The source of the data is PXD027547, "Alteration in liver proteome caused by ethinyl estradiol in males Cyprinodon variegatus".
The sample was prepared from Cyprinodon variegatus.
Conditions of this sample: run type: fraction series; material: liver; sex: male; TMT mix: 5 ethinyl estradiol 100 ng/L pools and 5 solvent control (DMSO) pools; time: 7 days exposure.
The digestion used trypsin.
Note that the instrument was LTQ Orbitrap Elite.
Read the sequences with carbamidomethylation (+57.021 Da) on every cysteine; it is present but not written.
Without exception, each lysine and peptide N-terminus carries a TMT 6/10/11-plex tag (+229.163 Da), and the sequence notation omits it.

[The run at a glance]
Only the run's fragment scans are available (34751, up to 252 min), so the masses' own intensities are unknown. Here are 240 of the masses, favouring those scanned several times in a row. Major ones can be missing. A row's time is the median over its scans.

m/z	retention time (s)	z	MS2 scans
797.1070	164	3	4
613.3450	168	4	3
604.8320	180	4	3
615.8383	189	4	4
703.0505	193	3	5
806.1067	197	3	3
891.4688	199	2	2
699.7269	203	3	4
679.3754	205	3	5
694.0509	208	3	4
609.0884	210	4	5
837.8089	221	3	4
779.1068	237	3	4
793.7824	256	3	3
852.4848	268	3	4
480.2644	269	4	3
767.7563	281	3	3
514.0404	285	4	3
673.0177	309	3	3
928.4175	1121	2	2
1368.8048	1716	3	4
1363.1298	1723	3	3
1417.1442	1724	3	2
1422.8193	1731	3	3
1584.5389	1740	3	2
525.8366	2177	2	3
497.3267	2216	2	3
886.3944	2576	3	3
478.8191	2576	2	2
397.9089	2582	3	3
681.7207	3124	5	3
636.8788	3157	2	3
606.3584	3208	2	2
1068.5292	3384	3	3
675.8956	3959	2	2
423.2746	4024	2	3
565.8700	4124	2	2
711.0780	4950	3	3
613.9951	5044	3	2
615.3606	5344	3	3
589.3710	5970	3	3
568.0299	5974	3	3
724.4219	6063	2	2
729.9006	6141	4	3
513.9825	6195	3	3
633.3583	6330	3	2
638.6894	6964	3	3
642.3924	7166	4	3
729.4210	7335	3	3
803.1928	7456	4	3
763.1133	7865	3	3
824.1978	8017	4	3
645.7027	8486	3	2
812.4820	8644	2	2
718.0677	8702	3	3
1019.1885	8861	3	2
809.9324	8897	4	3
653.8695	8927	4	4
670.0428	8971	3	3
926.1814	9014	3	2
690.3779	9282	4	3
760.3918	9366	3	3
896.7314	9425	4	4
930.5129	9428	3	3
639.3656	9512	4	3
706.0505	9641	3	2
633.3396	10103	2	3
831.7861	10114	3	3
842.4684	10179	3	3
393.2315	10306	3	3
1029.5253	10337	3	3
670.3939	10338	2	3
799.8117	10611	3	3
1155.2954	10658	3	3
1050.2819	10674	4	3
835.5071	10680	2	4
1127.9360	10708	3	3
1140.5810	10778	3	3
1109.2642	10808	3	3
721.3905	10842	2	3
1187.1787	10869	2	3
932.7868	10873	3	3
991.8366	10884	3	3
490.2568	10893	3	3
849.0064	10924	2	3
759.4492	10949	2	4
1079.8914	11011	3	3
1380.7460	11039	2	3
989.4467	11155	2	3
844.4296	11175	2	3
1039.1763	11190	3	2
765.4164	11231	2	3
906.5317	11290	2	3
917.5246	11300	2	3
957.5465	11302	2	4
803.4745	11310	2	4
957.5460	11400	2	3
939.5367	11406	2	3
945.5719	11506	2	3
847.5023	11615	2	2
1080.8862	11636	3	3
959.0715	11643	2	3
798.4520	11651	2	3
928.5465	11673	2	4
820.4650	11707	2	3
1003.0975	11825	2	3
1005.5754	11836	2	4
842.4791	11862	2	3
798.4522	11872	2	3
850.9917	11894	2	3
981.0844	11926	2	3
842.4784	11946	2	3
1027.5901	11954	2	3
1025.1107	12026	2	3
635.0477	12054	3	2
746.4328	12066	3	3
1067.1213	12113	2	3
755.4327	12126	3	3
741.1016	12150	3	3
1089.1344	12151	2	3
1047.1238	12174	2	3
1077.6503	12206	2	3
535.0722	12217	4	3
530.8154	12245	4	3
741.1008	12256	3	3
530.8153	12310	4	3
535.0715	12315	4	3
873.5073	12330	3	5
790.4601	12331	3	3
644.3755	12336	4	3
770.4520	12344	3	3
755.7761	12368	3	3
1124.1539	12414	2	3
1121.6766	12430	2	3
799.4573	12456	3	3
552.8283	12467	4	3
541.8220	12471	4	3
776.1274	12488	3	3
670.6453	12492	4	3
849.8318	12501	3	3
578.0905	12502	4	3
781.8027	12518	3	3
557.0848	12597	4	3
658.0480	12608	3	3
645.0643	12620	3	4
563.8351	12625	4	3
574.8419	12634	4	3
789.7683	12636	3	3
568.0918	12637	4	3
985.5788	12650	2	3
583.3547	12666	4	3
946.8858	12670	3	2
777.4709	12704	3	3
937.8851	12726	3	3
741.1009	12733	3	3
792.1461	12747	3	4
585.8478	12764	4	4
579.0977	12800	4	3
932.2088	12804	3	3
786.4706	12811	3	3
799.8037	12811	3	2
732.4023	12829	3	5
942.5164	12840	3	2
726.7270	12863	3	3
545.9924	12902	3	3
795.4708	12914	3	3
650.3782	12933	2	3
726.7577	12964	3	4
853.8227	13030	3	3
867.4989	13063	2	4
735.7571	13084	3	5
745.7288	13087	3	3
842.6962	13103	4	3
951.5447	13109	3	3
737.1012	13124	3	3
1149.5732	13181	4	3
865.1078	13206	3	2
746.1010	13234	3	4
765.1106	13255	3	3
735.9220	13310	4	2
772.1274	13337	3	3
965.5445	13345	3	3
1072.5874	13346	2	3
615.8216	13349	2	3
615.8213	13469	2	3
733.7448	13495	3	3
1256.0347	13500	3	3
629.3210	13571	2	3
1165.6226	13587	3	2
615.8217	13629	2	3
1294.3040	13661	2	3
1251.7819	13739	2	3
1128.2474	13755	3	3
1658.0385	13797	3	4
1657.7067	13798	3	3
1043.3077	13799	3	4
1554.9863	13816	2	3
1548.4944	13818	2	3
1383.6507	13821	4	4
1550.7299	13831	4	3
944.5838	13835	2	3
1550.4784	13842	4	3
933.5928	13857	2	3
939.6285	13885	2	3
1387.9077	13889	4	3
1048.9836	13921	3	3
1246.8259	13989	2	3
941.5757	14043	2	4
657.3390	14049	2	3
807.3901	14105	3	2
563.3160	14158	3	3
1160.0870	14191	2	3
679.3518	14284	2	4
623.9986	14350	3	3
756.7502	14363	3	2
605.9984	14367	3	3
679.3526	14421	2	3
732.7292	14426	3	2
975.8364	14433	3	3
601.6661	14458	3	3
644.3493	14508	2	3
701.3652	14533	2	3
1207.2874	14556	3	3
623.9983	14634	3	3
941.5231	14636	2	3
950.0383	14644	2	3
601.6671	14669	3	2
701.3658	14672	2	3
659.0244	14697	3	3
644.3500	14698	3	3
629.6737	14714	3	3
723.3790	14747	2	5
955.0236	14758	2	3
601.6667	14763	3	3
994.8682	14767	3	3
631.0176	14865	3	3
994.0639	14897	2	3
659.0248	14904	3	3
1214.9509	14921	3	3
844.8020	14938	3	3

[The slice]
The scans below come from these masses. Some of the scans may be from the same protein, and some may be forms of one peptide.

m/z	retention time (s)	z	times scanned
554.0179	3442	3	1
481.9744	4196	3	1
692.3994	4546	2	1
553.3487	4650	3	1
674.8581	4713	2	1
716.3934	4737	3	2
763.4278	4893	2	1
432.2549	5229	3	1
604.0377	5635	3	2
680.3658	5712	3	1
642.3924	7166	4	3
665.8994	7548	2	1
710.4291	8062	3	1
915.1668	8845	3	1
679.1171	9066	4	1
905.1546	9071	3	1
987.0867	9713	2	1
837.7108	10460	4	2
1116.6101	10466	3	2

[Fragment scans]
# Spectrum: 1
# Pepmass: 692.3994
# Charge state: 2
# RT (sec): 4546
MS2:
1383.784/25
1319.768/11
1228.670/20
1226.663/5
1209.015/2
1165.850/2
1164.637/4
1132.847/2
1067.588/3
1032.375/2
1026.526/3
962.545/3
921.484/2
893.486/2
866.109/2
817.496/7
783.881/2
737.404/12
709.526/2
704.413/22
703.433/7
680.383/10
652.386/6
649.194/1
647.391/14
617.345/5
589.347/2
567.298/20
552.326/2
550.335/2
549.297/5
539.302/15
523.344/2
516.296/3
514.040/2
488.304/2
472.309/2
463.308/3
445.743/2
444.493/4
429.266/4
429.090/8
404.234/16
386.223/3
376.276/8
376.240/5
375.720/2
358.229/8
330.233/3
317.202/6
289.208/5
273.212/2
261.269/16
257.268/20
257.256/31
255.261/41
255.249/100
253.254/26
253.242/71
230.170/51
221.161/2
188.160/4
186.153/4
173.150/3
Fragment ions: 230.170 (tag ion); 289.208 (a1); 317.202 (b1); 376.240 (a2); 376.276 (y1); 386.223 (b2-H2O); 404.234 (b2); 463.308 (y2); 539.302 (a3); 550.335 (y3); 567.298 (b3); 647.391 (y4); 652.386 (a4); 680.383 (b4); 704.413 (y5); 737.404 (b5); 817.496 (y6); 893.486 (a7); 921.484 (b7); 962.545 (y7-H2O); 1067.588 (y8); 1383.784 (precursor)
Likeliest peptide: SSYLGPSSK
Est. probability: 0.99
Close rivals: none
From: Si:ch211-93g23.2 (A0A3Q2GIB9)

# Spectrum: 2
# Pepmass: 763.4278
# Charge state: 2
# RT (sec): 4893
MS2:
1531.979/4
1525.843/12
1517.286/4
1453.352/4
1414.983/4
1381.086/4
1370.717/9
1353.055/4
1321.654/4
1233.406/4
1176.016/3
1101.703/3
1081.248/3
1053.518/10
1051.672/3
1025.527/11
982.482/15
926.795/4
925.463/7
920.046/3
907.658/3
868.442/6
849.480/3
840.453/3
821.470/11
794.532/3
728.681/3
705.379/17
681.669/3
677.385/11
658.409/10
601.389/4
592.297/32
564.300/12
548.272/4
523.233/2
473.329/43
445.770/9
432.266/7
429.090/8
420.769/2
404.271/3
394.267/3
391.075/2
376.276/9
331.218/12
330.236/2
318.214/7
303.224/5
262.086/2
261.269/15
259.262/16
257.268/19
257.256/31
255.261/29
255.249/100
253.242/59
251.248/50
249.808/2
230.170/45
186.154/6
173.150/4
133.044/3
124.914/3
Fragment ions: 133.044 (immonium C(cam)); 230.170 (tag ion); 303.224 (a1); 331.218 (b1); 376.276 (y1); 404.271 (a2); 432.266 (b2); 473.329 (y2); 564.300 (a3); 592.297 (b3); 601.389 (y4); 658.409 (y5); 677.385 (a4); 705.379 (b4); 821.470 (y6); 840.453 (a5); 868.442 (b5); 925.463 (b6); 982.482 (b7); 1025.527 (a8); 1053.518 (b8); 1525.843 (precursor)
Likeliest peptide: TTCIYGGAPK
Est. probability: 0.99
Close rivals: none
From: RNA helicase (A0A3Q2FXR2)

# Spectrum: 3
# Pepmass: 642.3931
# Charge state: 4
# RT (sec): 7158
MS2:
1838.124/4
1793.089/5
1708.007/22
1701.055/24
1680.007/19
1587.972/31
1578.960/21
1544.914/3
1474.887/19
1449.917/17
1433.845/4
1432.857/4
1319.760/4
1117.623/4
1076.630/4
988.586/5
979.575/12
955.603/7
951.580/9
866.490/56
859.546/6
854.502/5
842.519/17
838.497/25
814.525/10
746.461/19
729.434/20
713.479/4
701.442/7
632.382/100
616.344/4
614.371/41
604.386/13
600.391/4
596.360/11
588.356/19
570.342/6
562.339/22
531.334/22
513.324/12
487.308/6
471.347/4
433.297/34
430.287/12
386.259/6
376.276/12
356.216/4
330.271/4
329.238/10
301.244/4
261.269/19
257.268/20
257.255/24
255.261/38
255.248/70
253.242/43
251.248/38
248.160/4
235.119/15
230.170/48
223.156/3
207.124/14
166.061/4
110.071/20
Fragment ions: 110.071 (immonium H); 207.124 (internal PH-CO); 230.170 (tag ion); 235.119 (internal PH); 301.244 (a1); 329.238 (b1); 356.216 (internal ELL); 376.276 (y1); 430.287 (b2); 433.297 (y2); 471.347 (internal LK); 487.308 (internal KE); 513.324 (b3-H2O); 531.334 (b3); 562.339 (y3); 600.391 (internal LKE); 604.386 (a4); 614.371 (b4-H2O); 616.344 (y4-NH3); 632.382 (b4); 701.442 (a5); 713.479 (internal ILKE); 729.434 (b5); 746.461 (y5); 838.497 (a6); 842.519 (y6-NH3); 854.502 (b11 2+); 859.546 (y6); 866.490 (b6); 951.580 (a7); 979.575 (b7); 988.586 (y7); 1117.623 (y8); 1449.917 (b9); 1474.887 (y9); 1578.960 (b10); 1587.972 (y10); 1680.007 (a11); 1701.055 (y11); 1708.007 (b11); 1838.124 (y12)
Likeliest peptide: VTTTPHILKEELLAEGK
Est. probability: 0.99
Close rivals: none
From: ADP-sugar pyrophosphatase (A0A3Q2C9U0)

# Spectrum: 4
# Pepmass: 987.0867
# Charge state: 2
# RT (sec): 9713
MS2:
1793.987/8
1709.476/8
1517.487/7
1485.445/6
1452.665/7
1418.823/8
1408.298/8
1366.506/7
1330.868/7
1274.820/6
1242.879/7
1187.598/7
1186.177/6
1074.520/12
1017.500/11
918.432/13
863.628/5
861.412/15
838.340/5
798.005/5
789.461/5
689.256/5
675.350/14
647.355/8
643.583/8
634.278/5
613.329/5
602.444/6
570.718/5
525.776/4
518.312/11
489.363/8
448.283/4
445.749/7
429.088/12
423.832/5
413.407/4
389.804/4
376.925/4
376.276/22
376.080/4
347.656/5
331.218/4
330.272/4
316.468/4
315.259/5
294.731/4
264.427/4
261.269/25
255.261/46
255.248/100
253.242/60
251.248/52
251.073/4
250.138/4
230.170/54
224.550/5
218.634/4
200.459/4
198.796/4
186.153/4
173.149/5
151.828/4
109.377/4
Fragment ions: 230.170 (tag ion); 331.218 (b1); 376.276 (y1); 489.363 (y2); 518.312 (a3); 602.444 (y3); 647.355 (a4); 675.350 (b4); 861.412 (b6); 918.432 (b7); 1017.500 (b8); 1074.520 (b9); 1187.598 (b10)
Likeliest peptide: TNTEADGVGIIALLK
Est. probability: 0.99
Close rivals: none
From: ADP-sugar pyrophosphatase (A0A3Q2C9U0)

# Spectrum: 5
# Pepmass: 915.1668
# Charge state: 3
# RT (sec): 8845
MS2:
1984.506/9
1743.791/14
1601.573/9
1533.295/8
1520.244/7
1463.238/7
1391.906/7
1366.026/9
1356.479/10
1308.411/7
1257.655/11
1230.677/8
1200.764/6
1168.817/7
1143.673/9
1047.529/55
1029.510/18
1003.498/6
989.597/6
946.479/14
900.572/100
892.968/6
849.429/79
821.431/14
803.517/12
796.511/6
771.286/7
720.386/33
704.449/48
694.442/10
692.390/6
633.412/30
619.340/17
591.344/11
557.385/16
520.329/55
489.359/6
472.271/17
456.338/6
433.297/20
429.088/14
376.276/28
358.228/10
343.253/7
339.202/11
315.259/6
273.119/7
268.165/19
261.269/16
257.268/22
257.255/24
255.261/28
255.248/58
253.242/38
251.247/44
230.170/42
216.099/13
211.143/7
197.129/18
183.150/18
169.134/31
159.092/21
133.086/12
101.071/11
Fragment ions: 101.071 (immonium Q); 159.092 (immonium W); 169.134 (internal PV-CO); 183.150 (internal PI-CO); 197.129 (internal PV); 211.143 (internal PI); 216.099 (internal QS); 230.170 (tag ion); 268.165 (internal PVA); 273.119 (internal SQG); 339.202 (internal PIQ); 358.228 (b1); 376.276 (y1); 433.297 (y2); 472.271 (b2); 520.329 (y3); 591.344 (a3); 619.340 (b3); 633.412 (y4); 692.390 (a4); 704.449 (y5); 720.386 (b4); 803.517 (y6); 821.431 (a5); 849.429 (b5); 900.572 (y7); 946.479 (b6); 1029.510 (b7-H2O); 1047.529 (b7); 1143.673 (y9); 1257.655 (b9)
Likeliest peptide: QNFTEPTPIQSQGWPVALSGK
Est. probability: 0.99
Close rivals: none
From: RNA helicase (A0A3Q2FXR2)

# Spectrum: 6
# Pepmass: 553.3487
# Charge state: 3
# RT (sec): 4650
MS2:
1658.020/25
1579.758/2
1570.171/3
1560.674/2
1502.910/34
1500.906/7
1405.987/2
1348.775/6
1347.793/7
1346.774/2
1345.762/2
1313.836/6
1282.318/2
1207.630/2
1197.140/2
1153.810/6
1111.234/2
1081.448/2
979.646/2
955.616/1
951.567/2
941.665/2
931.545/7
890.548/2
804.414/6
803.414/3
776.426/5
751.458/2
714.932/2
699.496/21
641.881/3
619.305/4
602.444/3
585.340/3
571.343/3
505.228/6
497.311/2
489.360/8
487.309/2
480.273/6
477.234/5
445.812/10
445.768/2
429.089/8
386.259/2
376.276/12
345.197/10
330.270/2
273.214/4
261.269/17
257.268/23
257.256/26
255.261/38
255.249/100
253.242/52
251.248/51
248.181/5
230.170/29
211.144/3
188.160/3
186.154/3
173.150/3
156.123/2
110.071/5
Fragment ions: 230.170 (tag ion); 345.197 (b1); 376.276 (y1); 477.234 (a2); 480.273 (b4 2+); 489.360 (y2); 505.228 (b2); 585.340 (b6 2+); 602.444 (y3); 641.881 (b7 2+); 699.496 (y4); 1153.810 (y6); 1313.836 (y7); 1658.020 (precursor)
Likeliest peptide: DCPKPIIK
Est. probability: 0.90
Close rivals: none
From: RNA helicase (A0A3Q2FXR2)

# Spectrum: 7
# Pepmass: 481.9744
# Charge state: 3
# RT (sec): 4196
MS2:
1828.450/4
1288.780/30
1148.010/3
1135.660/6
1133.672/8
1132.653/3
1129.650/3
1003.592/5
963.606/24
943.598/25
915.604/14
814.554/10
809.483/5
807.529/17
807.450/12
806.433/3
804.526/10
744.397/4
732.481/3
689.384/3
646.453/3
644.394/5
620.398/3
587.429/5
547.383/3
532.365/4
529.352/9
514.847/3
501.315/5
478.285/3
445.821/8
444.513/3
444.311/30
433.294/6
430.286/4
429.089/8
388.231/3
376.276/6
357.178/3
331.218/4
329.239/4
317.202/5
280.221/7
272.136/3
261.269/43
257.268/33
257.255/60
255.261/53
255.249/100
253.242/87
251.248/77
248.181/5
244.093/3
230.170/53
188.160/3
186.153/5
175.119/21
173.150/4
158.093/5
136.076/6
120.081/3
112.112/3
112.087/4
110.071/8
Fragment ions: 112.087 (immonium R-NH3); 158.093 (y1-NH3); 175.119 (y1); 230.170 (tag ion); 272.136 (y2-NH3); 388.231 (y3); 501.315 (y4); 587.429 (b1); 744.397 (y6); 814.554 (b3); 915.604 (a4); 943.598 (b4)
Likeliest peptide: KINEIVNR
Est. probability: 0.90
Close rivals: none
From: Coiled-coil domain-containing protein 25 (A0A3Q2EI50)

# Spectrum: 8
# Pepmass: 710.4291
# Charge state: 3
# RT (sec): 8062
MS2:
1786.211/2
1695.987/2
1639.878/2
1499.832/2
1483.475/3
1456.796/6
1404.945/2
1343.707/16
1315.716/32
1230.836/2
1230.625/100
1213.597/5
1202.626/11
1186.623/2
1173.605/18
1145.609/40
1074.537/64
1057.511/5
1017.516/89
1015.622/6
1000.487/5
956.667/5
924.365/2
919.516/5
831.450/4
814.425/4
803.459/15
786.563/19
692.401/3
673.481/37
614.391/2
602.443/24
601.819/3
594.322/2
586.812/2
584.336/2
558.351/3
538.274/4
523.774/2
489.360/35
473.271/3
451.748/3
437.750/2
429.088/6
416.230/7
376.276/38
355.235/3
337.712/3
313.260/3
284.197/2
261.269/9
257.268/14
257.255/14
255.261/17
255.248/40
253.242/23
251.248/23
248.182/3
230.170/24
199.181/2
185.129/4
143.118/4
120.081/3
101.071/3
Relative to scan 4, this peptide measures about 156.11 Da heavier. The peaks in common include that scan's y1, y2 and y3. Moved by the same mass: scan 4's b4 to 831.450 (b5 here), b6 to 1017.516 (b7 here), b7 to 1074.537 (b8 here), b8 to 1173.605 (b9 here), b9 to 1230.625 (b10 here).
Fragment ions: 185.129 (internal IA); 230.170 (tag ion); 284.197 (internal GII); 355.235 (internal GIIA); 376.276 (y1); 416.230 (b5 2+); 451.748 (b6 2+); 489.360 (y2); 584.336 (b3-NH3); 602.443 (y3); 614.391 (y10 2+); 673.481 (y4); 786.563 (y5); 803.459 (a5); 814.425 (b5-NH3); 831.450 (b5); 956.667 (y7); 1000.487 (b7-NH3); 1017.516 (b7); 1057.511 (b8-NH3); 1074.537 (b8); 1145.609 (a9); 1173.605 (b9); 1202.626 (a10); 1213.597 (b10-NH3); 1230.625 (b10); 1315.716 (a11); 1343.707 (b11); 1456.796 (b12)
Likeliest peptide: RTNTEADGVGIIALLK
Est. probability: 0.99
Close rivals: none
From: ADP-sugar pyrophosphatase (A0A3Q2C9U0)

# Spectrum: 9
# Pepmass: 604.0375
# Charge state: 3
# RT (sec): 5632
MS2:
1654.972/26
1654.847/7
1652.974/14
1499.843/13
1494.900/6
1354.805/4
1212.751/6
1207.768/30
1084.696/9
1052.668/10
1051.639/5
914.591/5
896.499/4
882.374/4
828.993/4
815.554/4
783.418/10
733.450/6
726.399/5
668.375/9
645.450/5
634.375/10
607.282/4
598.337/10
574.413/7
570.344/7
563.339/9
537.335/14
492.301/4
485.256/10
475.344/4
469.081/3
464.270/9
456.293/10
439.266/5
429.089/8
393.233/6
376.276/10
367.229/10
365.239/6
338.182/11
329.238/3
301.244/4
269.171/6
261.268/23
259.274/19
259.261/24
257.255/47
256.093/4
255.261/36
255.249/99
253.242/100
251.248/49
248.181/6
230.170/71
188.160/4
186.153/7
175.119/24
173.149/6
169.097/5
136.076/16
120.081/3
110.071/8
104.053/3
Fragment ions: none made
Likeliest peptide: unknown

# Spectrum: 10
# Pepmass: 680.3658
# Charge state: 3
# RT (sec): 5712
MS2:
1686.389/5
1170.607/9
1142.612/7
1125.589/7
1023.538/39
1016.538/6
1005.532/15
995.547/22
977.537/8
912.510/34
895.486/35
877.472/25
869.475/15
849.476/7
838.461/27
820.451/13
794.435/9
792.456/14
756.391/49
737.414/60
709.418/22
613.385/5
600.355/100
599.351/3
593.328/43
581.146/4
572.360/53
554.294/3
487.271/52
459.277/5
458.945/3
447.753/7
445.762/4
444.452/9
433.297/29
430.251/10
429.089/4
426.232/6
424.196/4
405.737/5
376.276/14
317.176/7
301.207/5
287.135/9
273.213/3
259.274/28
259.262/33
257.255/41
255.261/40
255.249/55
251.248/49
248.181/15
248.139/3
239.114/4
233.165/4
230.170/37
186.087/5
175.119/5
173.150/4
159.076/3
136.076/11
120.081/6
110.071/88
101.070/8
Fragment ions: 101.070 (immonium Q); 110.071 (immonium H); 120.081 (immonium F); 136.076 (immonium Y); 159.076 (internal TG); 186.087 (internal GQ); 230.170 (tag ion); 239.114 (internal HT); 273.213 (a1); 287.135 (internal TGQ); 301.207 (b1); 376.276 (y1); 424.196 (internal HTGQ); 430.251 (b2); 433.297 (y2); 459.277 (a3); 487.271 (b3); 572.360 (a4); 593.328 (y3); 600.355 (b4); 709.418 (a5); 737.414 (b5); 756.391 (y4); 820.451 (b6-H2O); 838.461 (b6); 869.475 (y5); 877.472 (b7-H2O); 895.486 (b7); 995.547 (a8); 1005.532 (b8-H2O); 1016.538 (y6); 1023.538 (b8); 1142.612 (a9); 1170.607 (b9)
Likeliest peptide: AEGIHTGQFIYCGK
Est. probability: 0.99
Close rivals: none
From: Large ribosomal subunit protein uL2 (A0A3Q2GL56)

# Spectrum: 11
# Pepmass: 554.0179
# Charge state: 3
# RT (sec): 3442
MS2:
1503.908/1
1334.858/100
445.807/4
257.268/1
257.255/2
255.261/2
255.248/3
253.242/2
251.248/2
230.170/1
Fragment ions: 230.170 (tag ion)
Likeliest peptide: KAQLQEQK
Est. probability: 0.30
Close rivals: KAQIQEQK (0.30)
Mass alone cannot separate the I and L versions.
From: Coiled-coil domain-containing protein 25 (A0A3Q2EI50), if the peptide is right

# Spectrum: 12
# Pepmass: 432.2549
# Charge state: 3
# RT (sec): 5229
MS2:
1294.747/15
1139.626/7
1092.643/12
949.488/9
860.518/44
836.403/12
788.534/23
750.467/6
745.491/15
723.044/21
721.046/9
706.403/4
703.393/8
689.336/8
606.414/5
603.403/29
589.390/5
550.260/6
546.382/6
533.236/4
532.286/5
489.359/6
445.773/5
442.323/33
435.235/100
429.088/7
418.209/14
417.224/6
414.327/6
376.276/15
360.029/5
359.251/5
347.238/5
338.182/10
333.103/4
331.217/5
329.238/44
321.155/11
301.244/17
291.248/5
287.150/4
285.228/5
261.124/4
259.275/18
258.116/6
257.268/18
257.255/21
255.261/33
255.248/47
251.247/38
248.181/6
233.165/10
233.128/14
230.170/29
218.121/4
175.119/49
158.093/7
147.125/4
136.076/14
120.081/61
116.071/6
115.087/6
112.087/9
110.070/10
Fragment ions: 112.087 (immonium R-NH3); 120.081 (immonium F); 136.076 (immonium Y); 158.093 (y1-NH3); 175.119 (y1); 218.121 (y3 2+); 230.170 (tag ion); 233.128 (internal PY-CO); 261.124 (internal PY); 301.244 (a1); 321.155 (y2-NH3); 329.238 (b1); 338.182 (y2); 414.327 (a2); 417.224 (y3-H2O); 418.209 (y3-NH3); 435.235 (y3); 442.323 (b2); 532.286 (internal IFRD); 533.236 (y4-NH3); 550.260 (y4); 589.390 (b3); 689.336 (y5-NH3); 745.491 (b4); 836.403 (y6-NH3); 860.518 (b5); 949.488 (y7-NH3); 1294.747 (precursor)
Likeliest peptide: VIFRDPYR
Est. probability: 0.99
Close rivals: none
From: Large ribosomal subunit protein uL2 (A0A3Q2GL56)

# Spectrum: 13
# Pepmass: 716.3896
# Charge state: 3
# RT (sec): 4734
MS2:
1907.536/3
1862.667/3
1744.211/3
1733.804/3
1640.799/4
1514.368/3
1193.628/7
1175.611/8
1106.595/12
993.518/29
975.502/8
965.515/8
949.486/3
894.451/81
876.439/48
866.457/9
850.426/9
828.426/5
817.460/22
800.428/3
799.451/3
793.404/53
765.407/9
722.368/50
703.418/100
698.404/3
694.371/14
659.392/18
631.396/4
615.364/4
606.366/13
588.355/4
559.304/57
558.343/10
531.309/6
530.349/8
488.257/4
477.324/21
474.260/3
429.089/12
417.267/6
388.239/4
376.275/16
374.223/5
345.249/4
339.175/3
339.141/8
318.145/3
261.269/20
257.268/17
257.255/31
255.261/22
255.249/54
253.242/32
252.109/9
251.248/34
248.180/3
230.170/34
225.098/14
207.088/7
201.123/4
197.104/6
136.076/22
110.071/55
Fragment ions: 110.071 (immonium H); 136.076 (immonium Y); 197.104 (internal SH-CO); 201.123 (internal TV); 207.088 (internal SH-H2O); 225.098 (internal SH); 230.170 (tag ion); 252.109 (internal HN); 339.141 (internal SHN); 376.275 (y1); 388.239 (b2); 417.267 (a3); 477.324 (y2); 531.309 (a4); 559.304 (b4); 588.355 (y3-H2O); 606.366 (y3); 694.371 (a5); 703.418 (y4); 722.368 (b5); 765.407 (a6); 793.404 (b6); 799.451 (y5-H2O); 800.428 (y5-NH3); 817.460 (y5); 866.457 (a7); 876.439 (b7-H2O); 894.451 (b7); 975.502 (b8-H2O); 993.518 (b8); 1106.595 (b9); 1193.628 (b10)
Likeliest peptide: ASGNYATVISHNPETK
Est. probability: 0.99
Close rivals: none
From: Large ribosomal subunit protein uL2 (A0A3Q2GL56)

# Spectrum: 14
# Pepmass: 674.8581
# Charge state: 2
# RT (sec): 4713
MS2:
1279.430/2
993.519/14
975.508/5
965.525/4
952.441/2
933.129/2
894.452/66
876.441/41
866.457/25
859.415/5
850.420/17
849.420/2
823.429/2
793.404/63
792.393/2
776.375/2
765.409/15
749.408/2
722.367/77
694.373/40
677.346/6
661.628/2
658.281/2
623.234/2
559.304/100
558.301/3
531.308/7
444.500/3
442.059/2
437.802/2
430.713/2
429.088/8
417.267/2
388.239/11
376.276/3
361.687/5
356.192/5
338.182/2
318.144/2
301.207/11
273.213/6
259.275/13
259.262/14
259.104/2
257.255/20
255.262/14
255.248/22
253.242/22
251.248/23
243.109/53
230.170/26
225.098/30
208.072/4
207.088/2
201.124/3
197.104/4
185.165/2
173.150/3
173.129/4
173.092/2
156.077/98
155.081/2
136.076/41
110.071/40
Compared with scan 13, the neutral mass is about 798.45 Da lighter. The peaks in common include scan 13's b2, b4, b5, b6, b7 and b8.
Fragment ions: 110.071 (immonium H); 136.076 (immonium Y); 155.081 (internal AT-H2O); 156.077 (y1); 173.092 (internal AT); 173.129 (internal TV-CO); 201.124 (internal TV); 225.098 (y2-H2O); 230.170 (tag ion); 243.109 (y2); 259.104 (internal SGN); 273.213 (a1); 301.207 (b1); 338.182 (y3-H2O); 356.192 (y3); 388.239 (b2); 417.267 (a3); 531.308 (a4); 559.304 (b4); 694.373 (a5); 722.367 (b5); 765.409 (a6); 776.375 (b6-NH3); 793.404 (b6); 866.457 (a7); 876.441 (b7-H2O); 894.452 (b7); 965.525 (a8); 975.508 (b8-H2O); 993.519 (b8)
Likeliest peptide: ASGNYATVISH
Est. probability: 0.99
Close rivals: none
From: Large ribosomal subunit protein uL2 (A0A3Q2GL56)

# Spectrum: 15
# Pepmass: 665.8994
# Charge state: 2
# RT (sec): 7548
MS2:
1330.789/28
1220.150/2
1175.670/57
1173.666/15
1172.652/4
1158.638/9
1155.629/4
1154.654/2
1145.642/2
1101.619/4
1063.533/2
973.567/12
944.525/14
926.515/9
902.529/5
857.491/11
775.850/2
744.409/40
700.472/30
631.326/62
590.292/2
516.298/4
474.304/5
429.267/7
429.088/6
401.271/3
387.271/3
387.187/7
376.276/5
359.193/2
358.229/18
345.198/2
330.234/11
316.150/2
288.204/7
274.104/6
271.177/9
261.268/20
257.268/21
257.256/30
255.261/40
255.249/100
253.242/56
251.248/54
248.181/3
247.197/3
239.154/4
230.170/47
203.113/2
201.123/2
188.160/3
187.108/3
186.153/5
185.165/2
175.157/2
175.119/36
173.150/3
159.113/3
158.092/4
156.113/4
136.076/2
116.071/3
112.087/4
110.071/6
Fragment ions: 112.087 (immonium R-NH3); 158.092 (y1-NH3); 175.119 (y1); 230.170 (tag ion); 271.177 (y2-NH3); 274.104 (internal ASD); 288.204 (y2); 316.150 (internal SDL); 330.234 (a1); 358.229 (b1); 387.187 (internal ASDL); 387.271 (y3); 401.271 (a2); 429.267 (b2); 474.304 (y4); 516.298 (b3); 631.326 (b4); 700.472 (y6); 744.409 (b5); 857.491 (b6); 902.529 (y8); 926.515 (b7-H2O); 944.525 (b7); 973.567 (y9); 1330.789 (precursor)
Likeliest peptide: QASDLISVLR
Est. probability: 0.99
Close rivals: none
From: RNA helicase (A0A3Q2FXR2)

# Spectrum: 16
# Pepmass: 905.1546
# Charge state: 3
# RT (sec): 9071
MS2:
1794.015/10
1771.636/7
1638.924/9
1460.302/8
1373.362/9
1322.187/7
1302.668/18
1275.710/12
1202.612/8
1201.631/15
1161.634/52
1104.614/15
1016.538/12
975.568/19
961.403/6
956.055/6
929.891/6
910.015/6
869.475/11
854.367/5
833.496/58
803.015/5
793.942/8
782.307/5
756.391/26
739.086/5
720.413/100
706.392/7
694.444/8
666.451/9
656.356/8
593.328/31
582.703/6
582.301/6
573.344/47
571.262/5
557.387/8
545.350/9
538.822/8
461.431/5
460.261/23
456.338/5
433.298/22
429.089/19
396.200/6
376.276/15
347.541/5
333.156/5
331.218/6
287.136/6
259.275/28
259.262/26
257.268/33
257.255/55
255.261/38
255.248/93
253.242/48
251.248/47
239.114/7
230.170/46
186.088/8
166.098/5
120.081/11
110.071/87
Compared with scan 10, the neutral mass is about 674.37 Da heavier. Recurring here: scan 10's y1, y2, y3, y4, y5 and y6. Shifted by that mass: that scan's b1 to 975.568 (b7 here), b2 to 1104.614 (b8 here), b3 to 1161.634 (b9 here).
Fragment ions: 110.071 (immonium H); 120.081 (immonium F); 186.088 (internal GQ); 230.170 (tag ion); 239.114 (internal HT); 287.136 (internal TGQ); 331.218 (b1); 333.156 (internal GQF); 376.276 (y1); 433.298 (y2); 460.261 (b2); 545.350 (a3); 573.344 (b3); 593.328 (y3); 706.392 (b11 2+); 720.413 (b4); 756.391 (y4); 833.496 (b5); 869.475 (y5); 975.568 (b7); 1016.538 (y6); 1104.614 (b8); 1161.634 (b9); 1201.631 (y8); 1302.668 (y9)
Likeliest peptide: TELFIAAEGIHTGQFIYCGK
Est. probability: 0.99
Close rivals: none
From: Large ribosomal subunit protein uL2 (A0A3Q2GL56)

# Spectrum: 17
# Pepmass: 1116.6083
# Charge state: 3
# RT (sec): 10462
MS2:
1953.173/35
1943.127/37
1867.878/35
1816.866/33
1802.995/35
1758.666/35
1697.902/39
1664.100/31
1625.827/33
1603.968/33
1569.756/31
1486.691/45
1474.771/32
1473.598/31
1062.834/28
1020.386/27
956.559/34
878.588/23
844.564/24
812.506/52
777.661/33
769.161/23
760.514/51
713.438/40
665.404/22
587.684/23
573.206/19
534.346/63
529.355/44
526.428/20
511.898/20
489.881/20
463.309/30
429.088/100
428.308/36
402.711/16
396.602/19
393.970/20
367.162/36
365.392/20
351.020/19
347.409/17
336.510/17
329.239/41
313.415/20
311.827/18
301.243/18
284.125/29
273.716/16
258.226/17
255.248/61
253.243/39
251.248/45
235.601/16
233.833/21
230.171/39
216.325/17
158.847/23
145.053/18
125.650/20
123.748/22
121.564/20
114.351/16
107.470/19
Fragment ions: 230.171 (tag ion); 284.125 (internal PGE); 301.243 (a1); 329.239 (b1); 428.308 (b2); 463.309 (y2); 529.355 (b3); 534.346 (y3); 713.438 (b5); 760.514 (y5); 812.506 (b6); 956.559 (b8)
Likeliest peptide: VVTPSVGSQTSSNPGETVQQDFILLASK
Est. probability: 0.90
Close rivals: none
From: Acyl-CoA thioesterase 11 (A0A3Q2DA41)

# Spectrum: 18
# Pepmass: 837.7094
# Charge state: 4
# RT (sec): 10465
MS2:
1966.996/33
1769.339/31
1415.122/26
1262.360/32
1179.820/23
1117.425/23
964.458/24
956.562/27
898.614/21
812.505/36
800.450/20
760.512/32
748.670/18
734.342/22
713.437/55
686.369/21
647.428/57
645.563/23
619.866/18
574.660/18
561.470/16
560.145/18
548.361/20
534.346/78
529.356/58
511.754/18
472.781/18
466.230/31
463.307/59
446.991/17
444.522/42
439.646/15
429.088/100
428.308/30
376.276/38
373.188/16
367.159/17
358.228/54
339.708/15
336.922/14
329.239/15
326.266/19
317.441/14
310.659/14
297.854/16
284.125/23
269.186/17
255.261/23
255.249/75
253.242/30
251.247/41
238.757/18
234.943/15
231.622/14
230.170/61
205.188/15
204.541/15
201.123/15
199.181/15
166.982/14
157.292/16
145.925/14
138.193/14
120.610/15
Same neutral mass as scan 17, at another charge and at about the same time. The peaks in common include scan 17's b2, b3, b5, b6, b8, y2, y3 and y5.
Fragment ions: 230.170 (tag ion); 284.125 (internal PGE); 329.239 (b1); 376.276 (y1); 428.308 (b2); 463.307 (y2); 529.356 (b3); 534.346 (y3); 647.428 (y4); 713.437 (b5); 760.512 (y5); 812.505 (b6); 956.562 (b8)
Likeliest peptide: VVTPSVGSQTSSNPGETVQQDFILLASK
Est. probability: 0.90
Close rivals: none
From: Acyl-CoA thioesterase 11 (A0A3Q2DA41)

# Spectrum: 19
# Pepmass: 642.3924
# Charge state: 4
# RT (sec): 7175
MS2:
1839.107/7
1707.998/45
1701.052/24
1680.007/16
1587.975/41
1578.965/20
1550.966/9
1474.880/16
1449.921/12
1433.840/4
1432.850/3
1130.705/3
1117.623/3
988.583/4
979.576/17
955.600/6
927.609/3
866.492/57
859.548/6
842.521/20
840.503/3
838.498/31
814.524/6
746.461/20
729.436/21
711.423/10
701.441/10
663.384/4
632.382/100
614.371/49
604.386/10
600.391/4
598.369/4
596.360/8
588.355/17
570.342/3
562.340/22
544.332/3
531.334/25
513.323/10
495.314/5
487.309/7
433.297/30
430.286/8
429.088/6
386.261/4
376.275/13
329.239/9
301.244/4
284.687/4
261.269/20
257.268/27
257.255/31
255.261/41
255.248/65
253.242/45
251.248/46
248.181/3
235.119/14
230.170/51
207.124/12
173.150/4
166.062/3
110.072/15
Same precursor as scan 3 and at about the same time. The peaks in common include scan 3's y3, y5, y6, y7, y8, y9, y10 and y11.
Fragment ions: 110.072 (immonium H); 207.124 (internal PH-CO); 230.170 (tag ion); 235.119 (internal PH); 301.244 (a1); 329.239 (b1); 376.275 (y1); 430.286 (b2); 433.297 (y2); 487.309 (internal KE); 513.323 (b3-H2O); 531.334 (b3); 544.332 (y3-H2O); 562.340 (y3); 600.391 (internal LKE); 604.386 (a4); 614.371 (b4-H2O); 632.382 (b4); 701.441 (a5); 711.423 (b5-H2O); 729.436 (b5); 746.461 (y5); 838.498 (a6); 842.521 (y6-NH3); 859.548 (y6); 866.492 (b6); 979.576 (b7); 988.583 (y7); 1117.623 (y8); 1449.921 (b9); 1474.880 (y9); 1550.966 (a10); 1578.965 (b10); 1587.975 (y10); 1680.007 (a11); 1701.052 (y11); 1707.998 (b11)
Likeliest peptide: VTTTPHILKEELLAEGK
Est. probability: 0.99
Close rivals: none
From: ADP-sugar pyrophosphatase (A0A3Q2C9U0)

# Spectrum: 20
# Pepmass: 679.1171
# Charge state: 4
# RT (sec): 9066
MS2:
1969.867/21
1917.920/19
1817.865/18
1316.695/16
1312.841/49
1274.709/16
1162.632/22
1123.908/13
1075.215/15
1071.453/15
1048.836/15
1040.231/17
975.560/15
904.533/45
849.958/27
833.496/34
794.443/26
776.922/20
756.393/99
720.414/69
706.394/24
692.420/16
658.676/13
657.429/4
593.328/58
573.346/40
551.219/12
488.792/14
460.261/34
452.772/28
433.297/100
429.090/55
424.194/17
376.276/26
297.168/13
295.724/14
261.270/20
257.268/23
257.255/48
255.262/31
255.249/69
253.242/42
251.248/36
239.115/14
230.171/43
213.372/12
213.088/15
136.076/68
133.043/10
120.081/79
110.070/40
The same neutral mass as scan 16, at another charge and at about the same time. Recurring here: that scan's b3, b4, b5, b11 2+, y1, y2, y3 and y4.
Fragment ions: 110.070 (immonium H); 120.081 (immonium F); 133.043 (immonium C(cam)); 136.076 (immonium Y); 230.171 (tag ion); 239.115 (internal HT); 297.168 (y3 2+); 376.276 (y1); 424.194 (internal HTGQ); 433.297 (y2); 460.261 (b2); 573.346 (b3); 593.328 (y3); 692.420 (a4); 706.394 (b11 2+); 720.414 (b4); 756.393 (y4); 833.496 (b5); 904.533 (b6)
Likeliest peptide: TELFIAAEGIHTGQFIYCGK
Est. probability: 0.99
Close rivals: none
From: Large ribosomal subunit protein uL2 (A0A3Q2GL56)

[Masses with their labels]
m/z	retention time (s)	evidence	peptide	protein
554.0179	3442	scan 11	KAQLQEQK (only a guess)	Coiled-coil domain-containing protein 25 (A0A3Q2EI50), if the peptide is right
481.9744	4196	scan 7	KINEIVNR	Coiled-coil domain-containing protein 25 (A0A3Q2EI50)
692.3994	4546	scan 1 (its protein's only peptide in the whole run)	SSYLGPSSK	Si:ch211-93g23.2 (A0A3Q2GIB9) (rests on one peptide)
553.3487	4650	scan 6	DCPKPIIK	RNA helicase (A0A3Q2FXR2)
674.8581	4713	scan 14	ASGNYATVISH	Large ribosomal subunit protein uL2 (A0A3Q2GL56)
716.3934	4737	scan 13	ASGNYATVISHNPETK	Large ribosomal subunit protein uL2 (A0A3Q2GL56)
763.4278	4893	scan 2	TTCIYGGAPK	RNA helicase (A0A3Q2FXR2)
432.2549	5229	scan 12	VIFRDPYR	Large ribosomal subunit protein uL2 (A0A3Q2GL56)
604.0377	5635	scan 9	no label	-
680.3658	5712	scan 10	AEGIHTGQFIYCGK	Large ribosomal subunit protein uL2 (A0A3Q2GL56)
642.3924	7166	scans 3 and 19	VTTTPHILKEELLAEGK	ADP-sugar pyrophosphatase (A0A3Q2C9U0)
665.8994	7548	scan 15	QASDLISVLR	RNA helicase (A0A3Q2FXR2)
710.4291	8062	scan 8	RTNTEADGVGIIALLK	ADP-sugar pyrophosphatase (A0A3Q2C9U0)
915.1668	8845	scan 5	QNFTEPTPIQSQGWPVALSGK	RNA helicase (A0A3Q2FXR2)
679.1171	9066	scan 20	TELFIAAEGIHTGQFIYCGK	Large ribosomal subunit protein uL2 (A0A3Q2GL56)
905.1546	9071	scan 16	TELFIAAEGIHTGQFIYCGK	Large ribosomal subunit protein uL2 (A0A3Q2GL56)
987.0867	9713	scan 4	TNTEADGVGIIALLK	ADP-sugar pyrophosphatase (A0A3Q2C9U0)
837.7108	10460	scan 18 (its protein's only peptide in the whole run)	VVTPSVGSQTSSNPGETVQQDFILLASK	Acyl-CoA thioesterase 11 (A0A3Q2DA41) (rests on one peptide)
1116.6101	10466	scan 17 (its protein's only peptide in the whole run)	VVTPSVGSQTSSNPGETVQQDFILLASK	Acyl-CoA thioesterase 11 (A0A3Q2DA41) (rests on one peptide)

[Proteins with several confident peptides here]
- Scans 2, 5, 6 and 15: 4 peptides of RNA helicase (A0A3Q2FXR2). These scans cover residues 91-98, 115-135, 201-210 and 398-407 of its 572 residues.
- Scans 3, 4, 8 and 19: 3 peptides of ADP-sugar pyrophosphatase (A0A3Q2C9U0). These scans cover residues 9-25 and 53-68 of its 215 residues.
- Scans 10, 12, 13, 14, 16 and 20: 5 peptides of Large ribosomal subunit protein uL2 (A0A3Q2GL56). These scans cover residues 61-68, 73-92 and 129-144 of its 257 residues.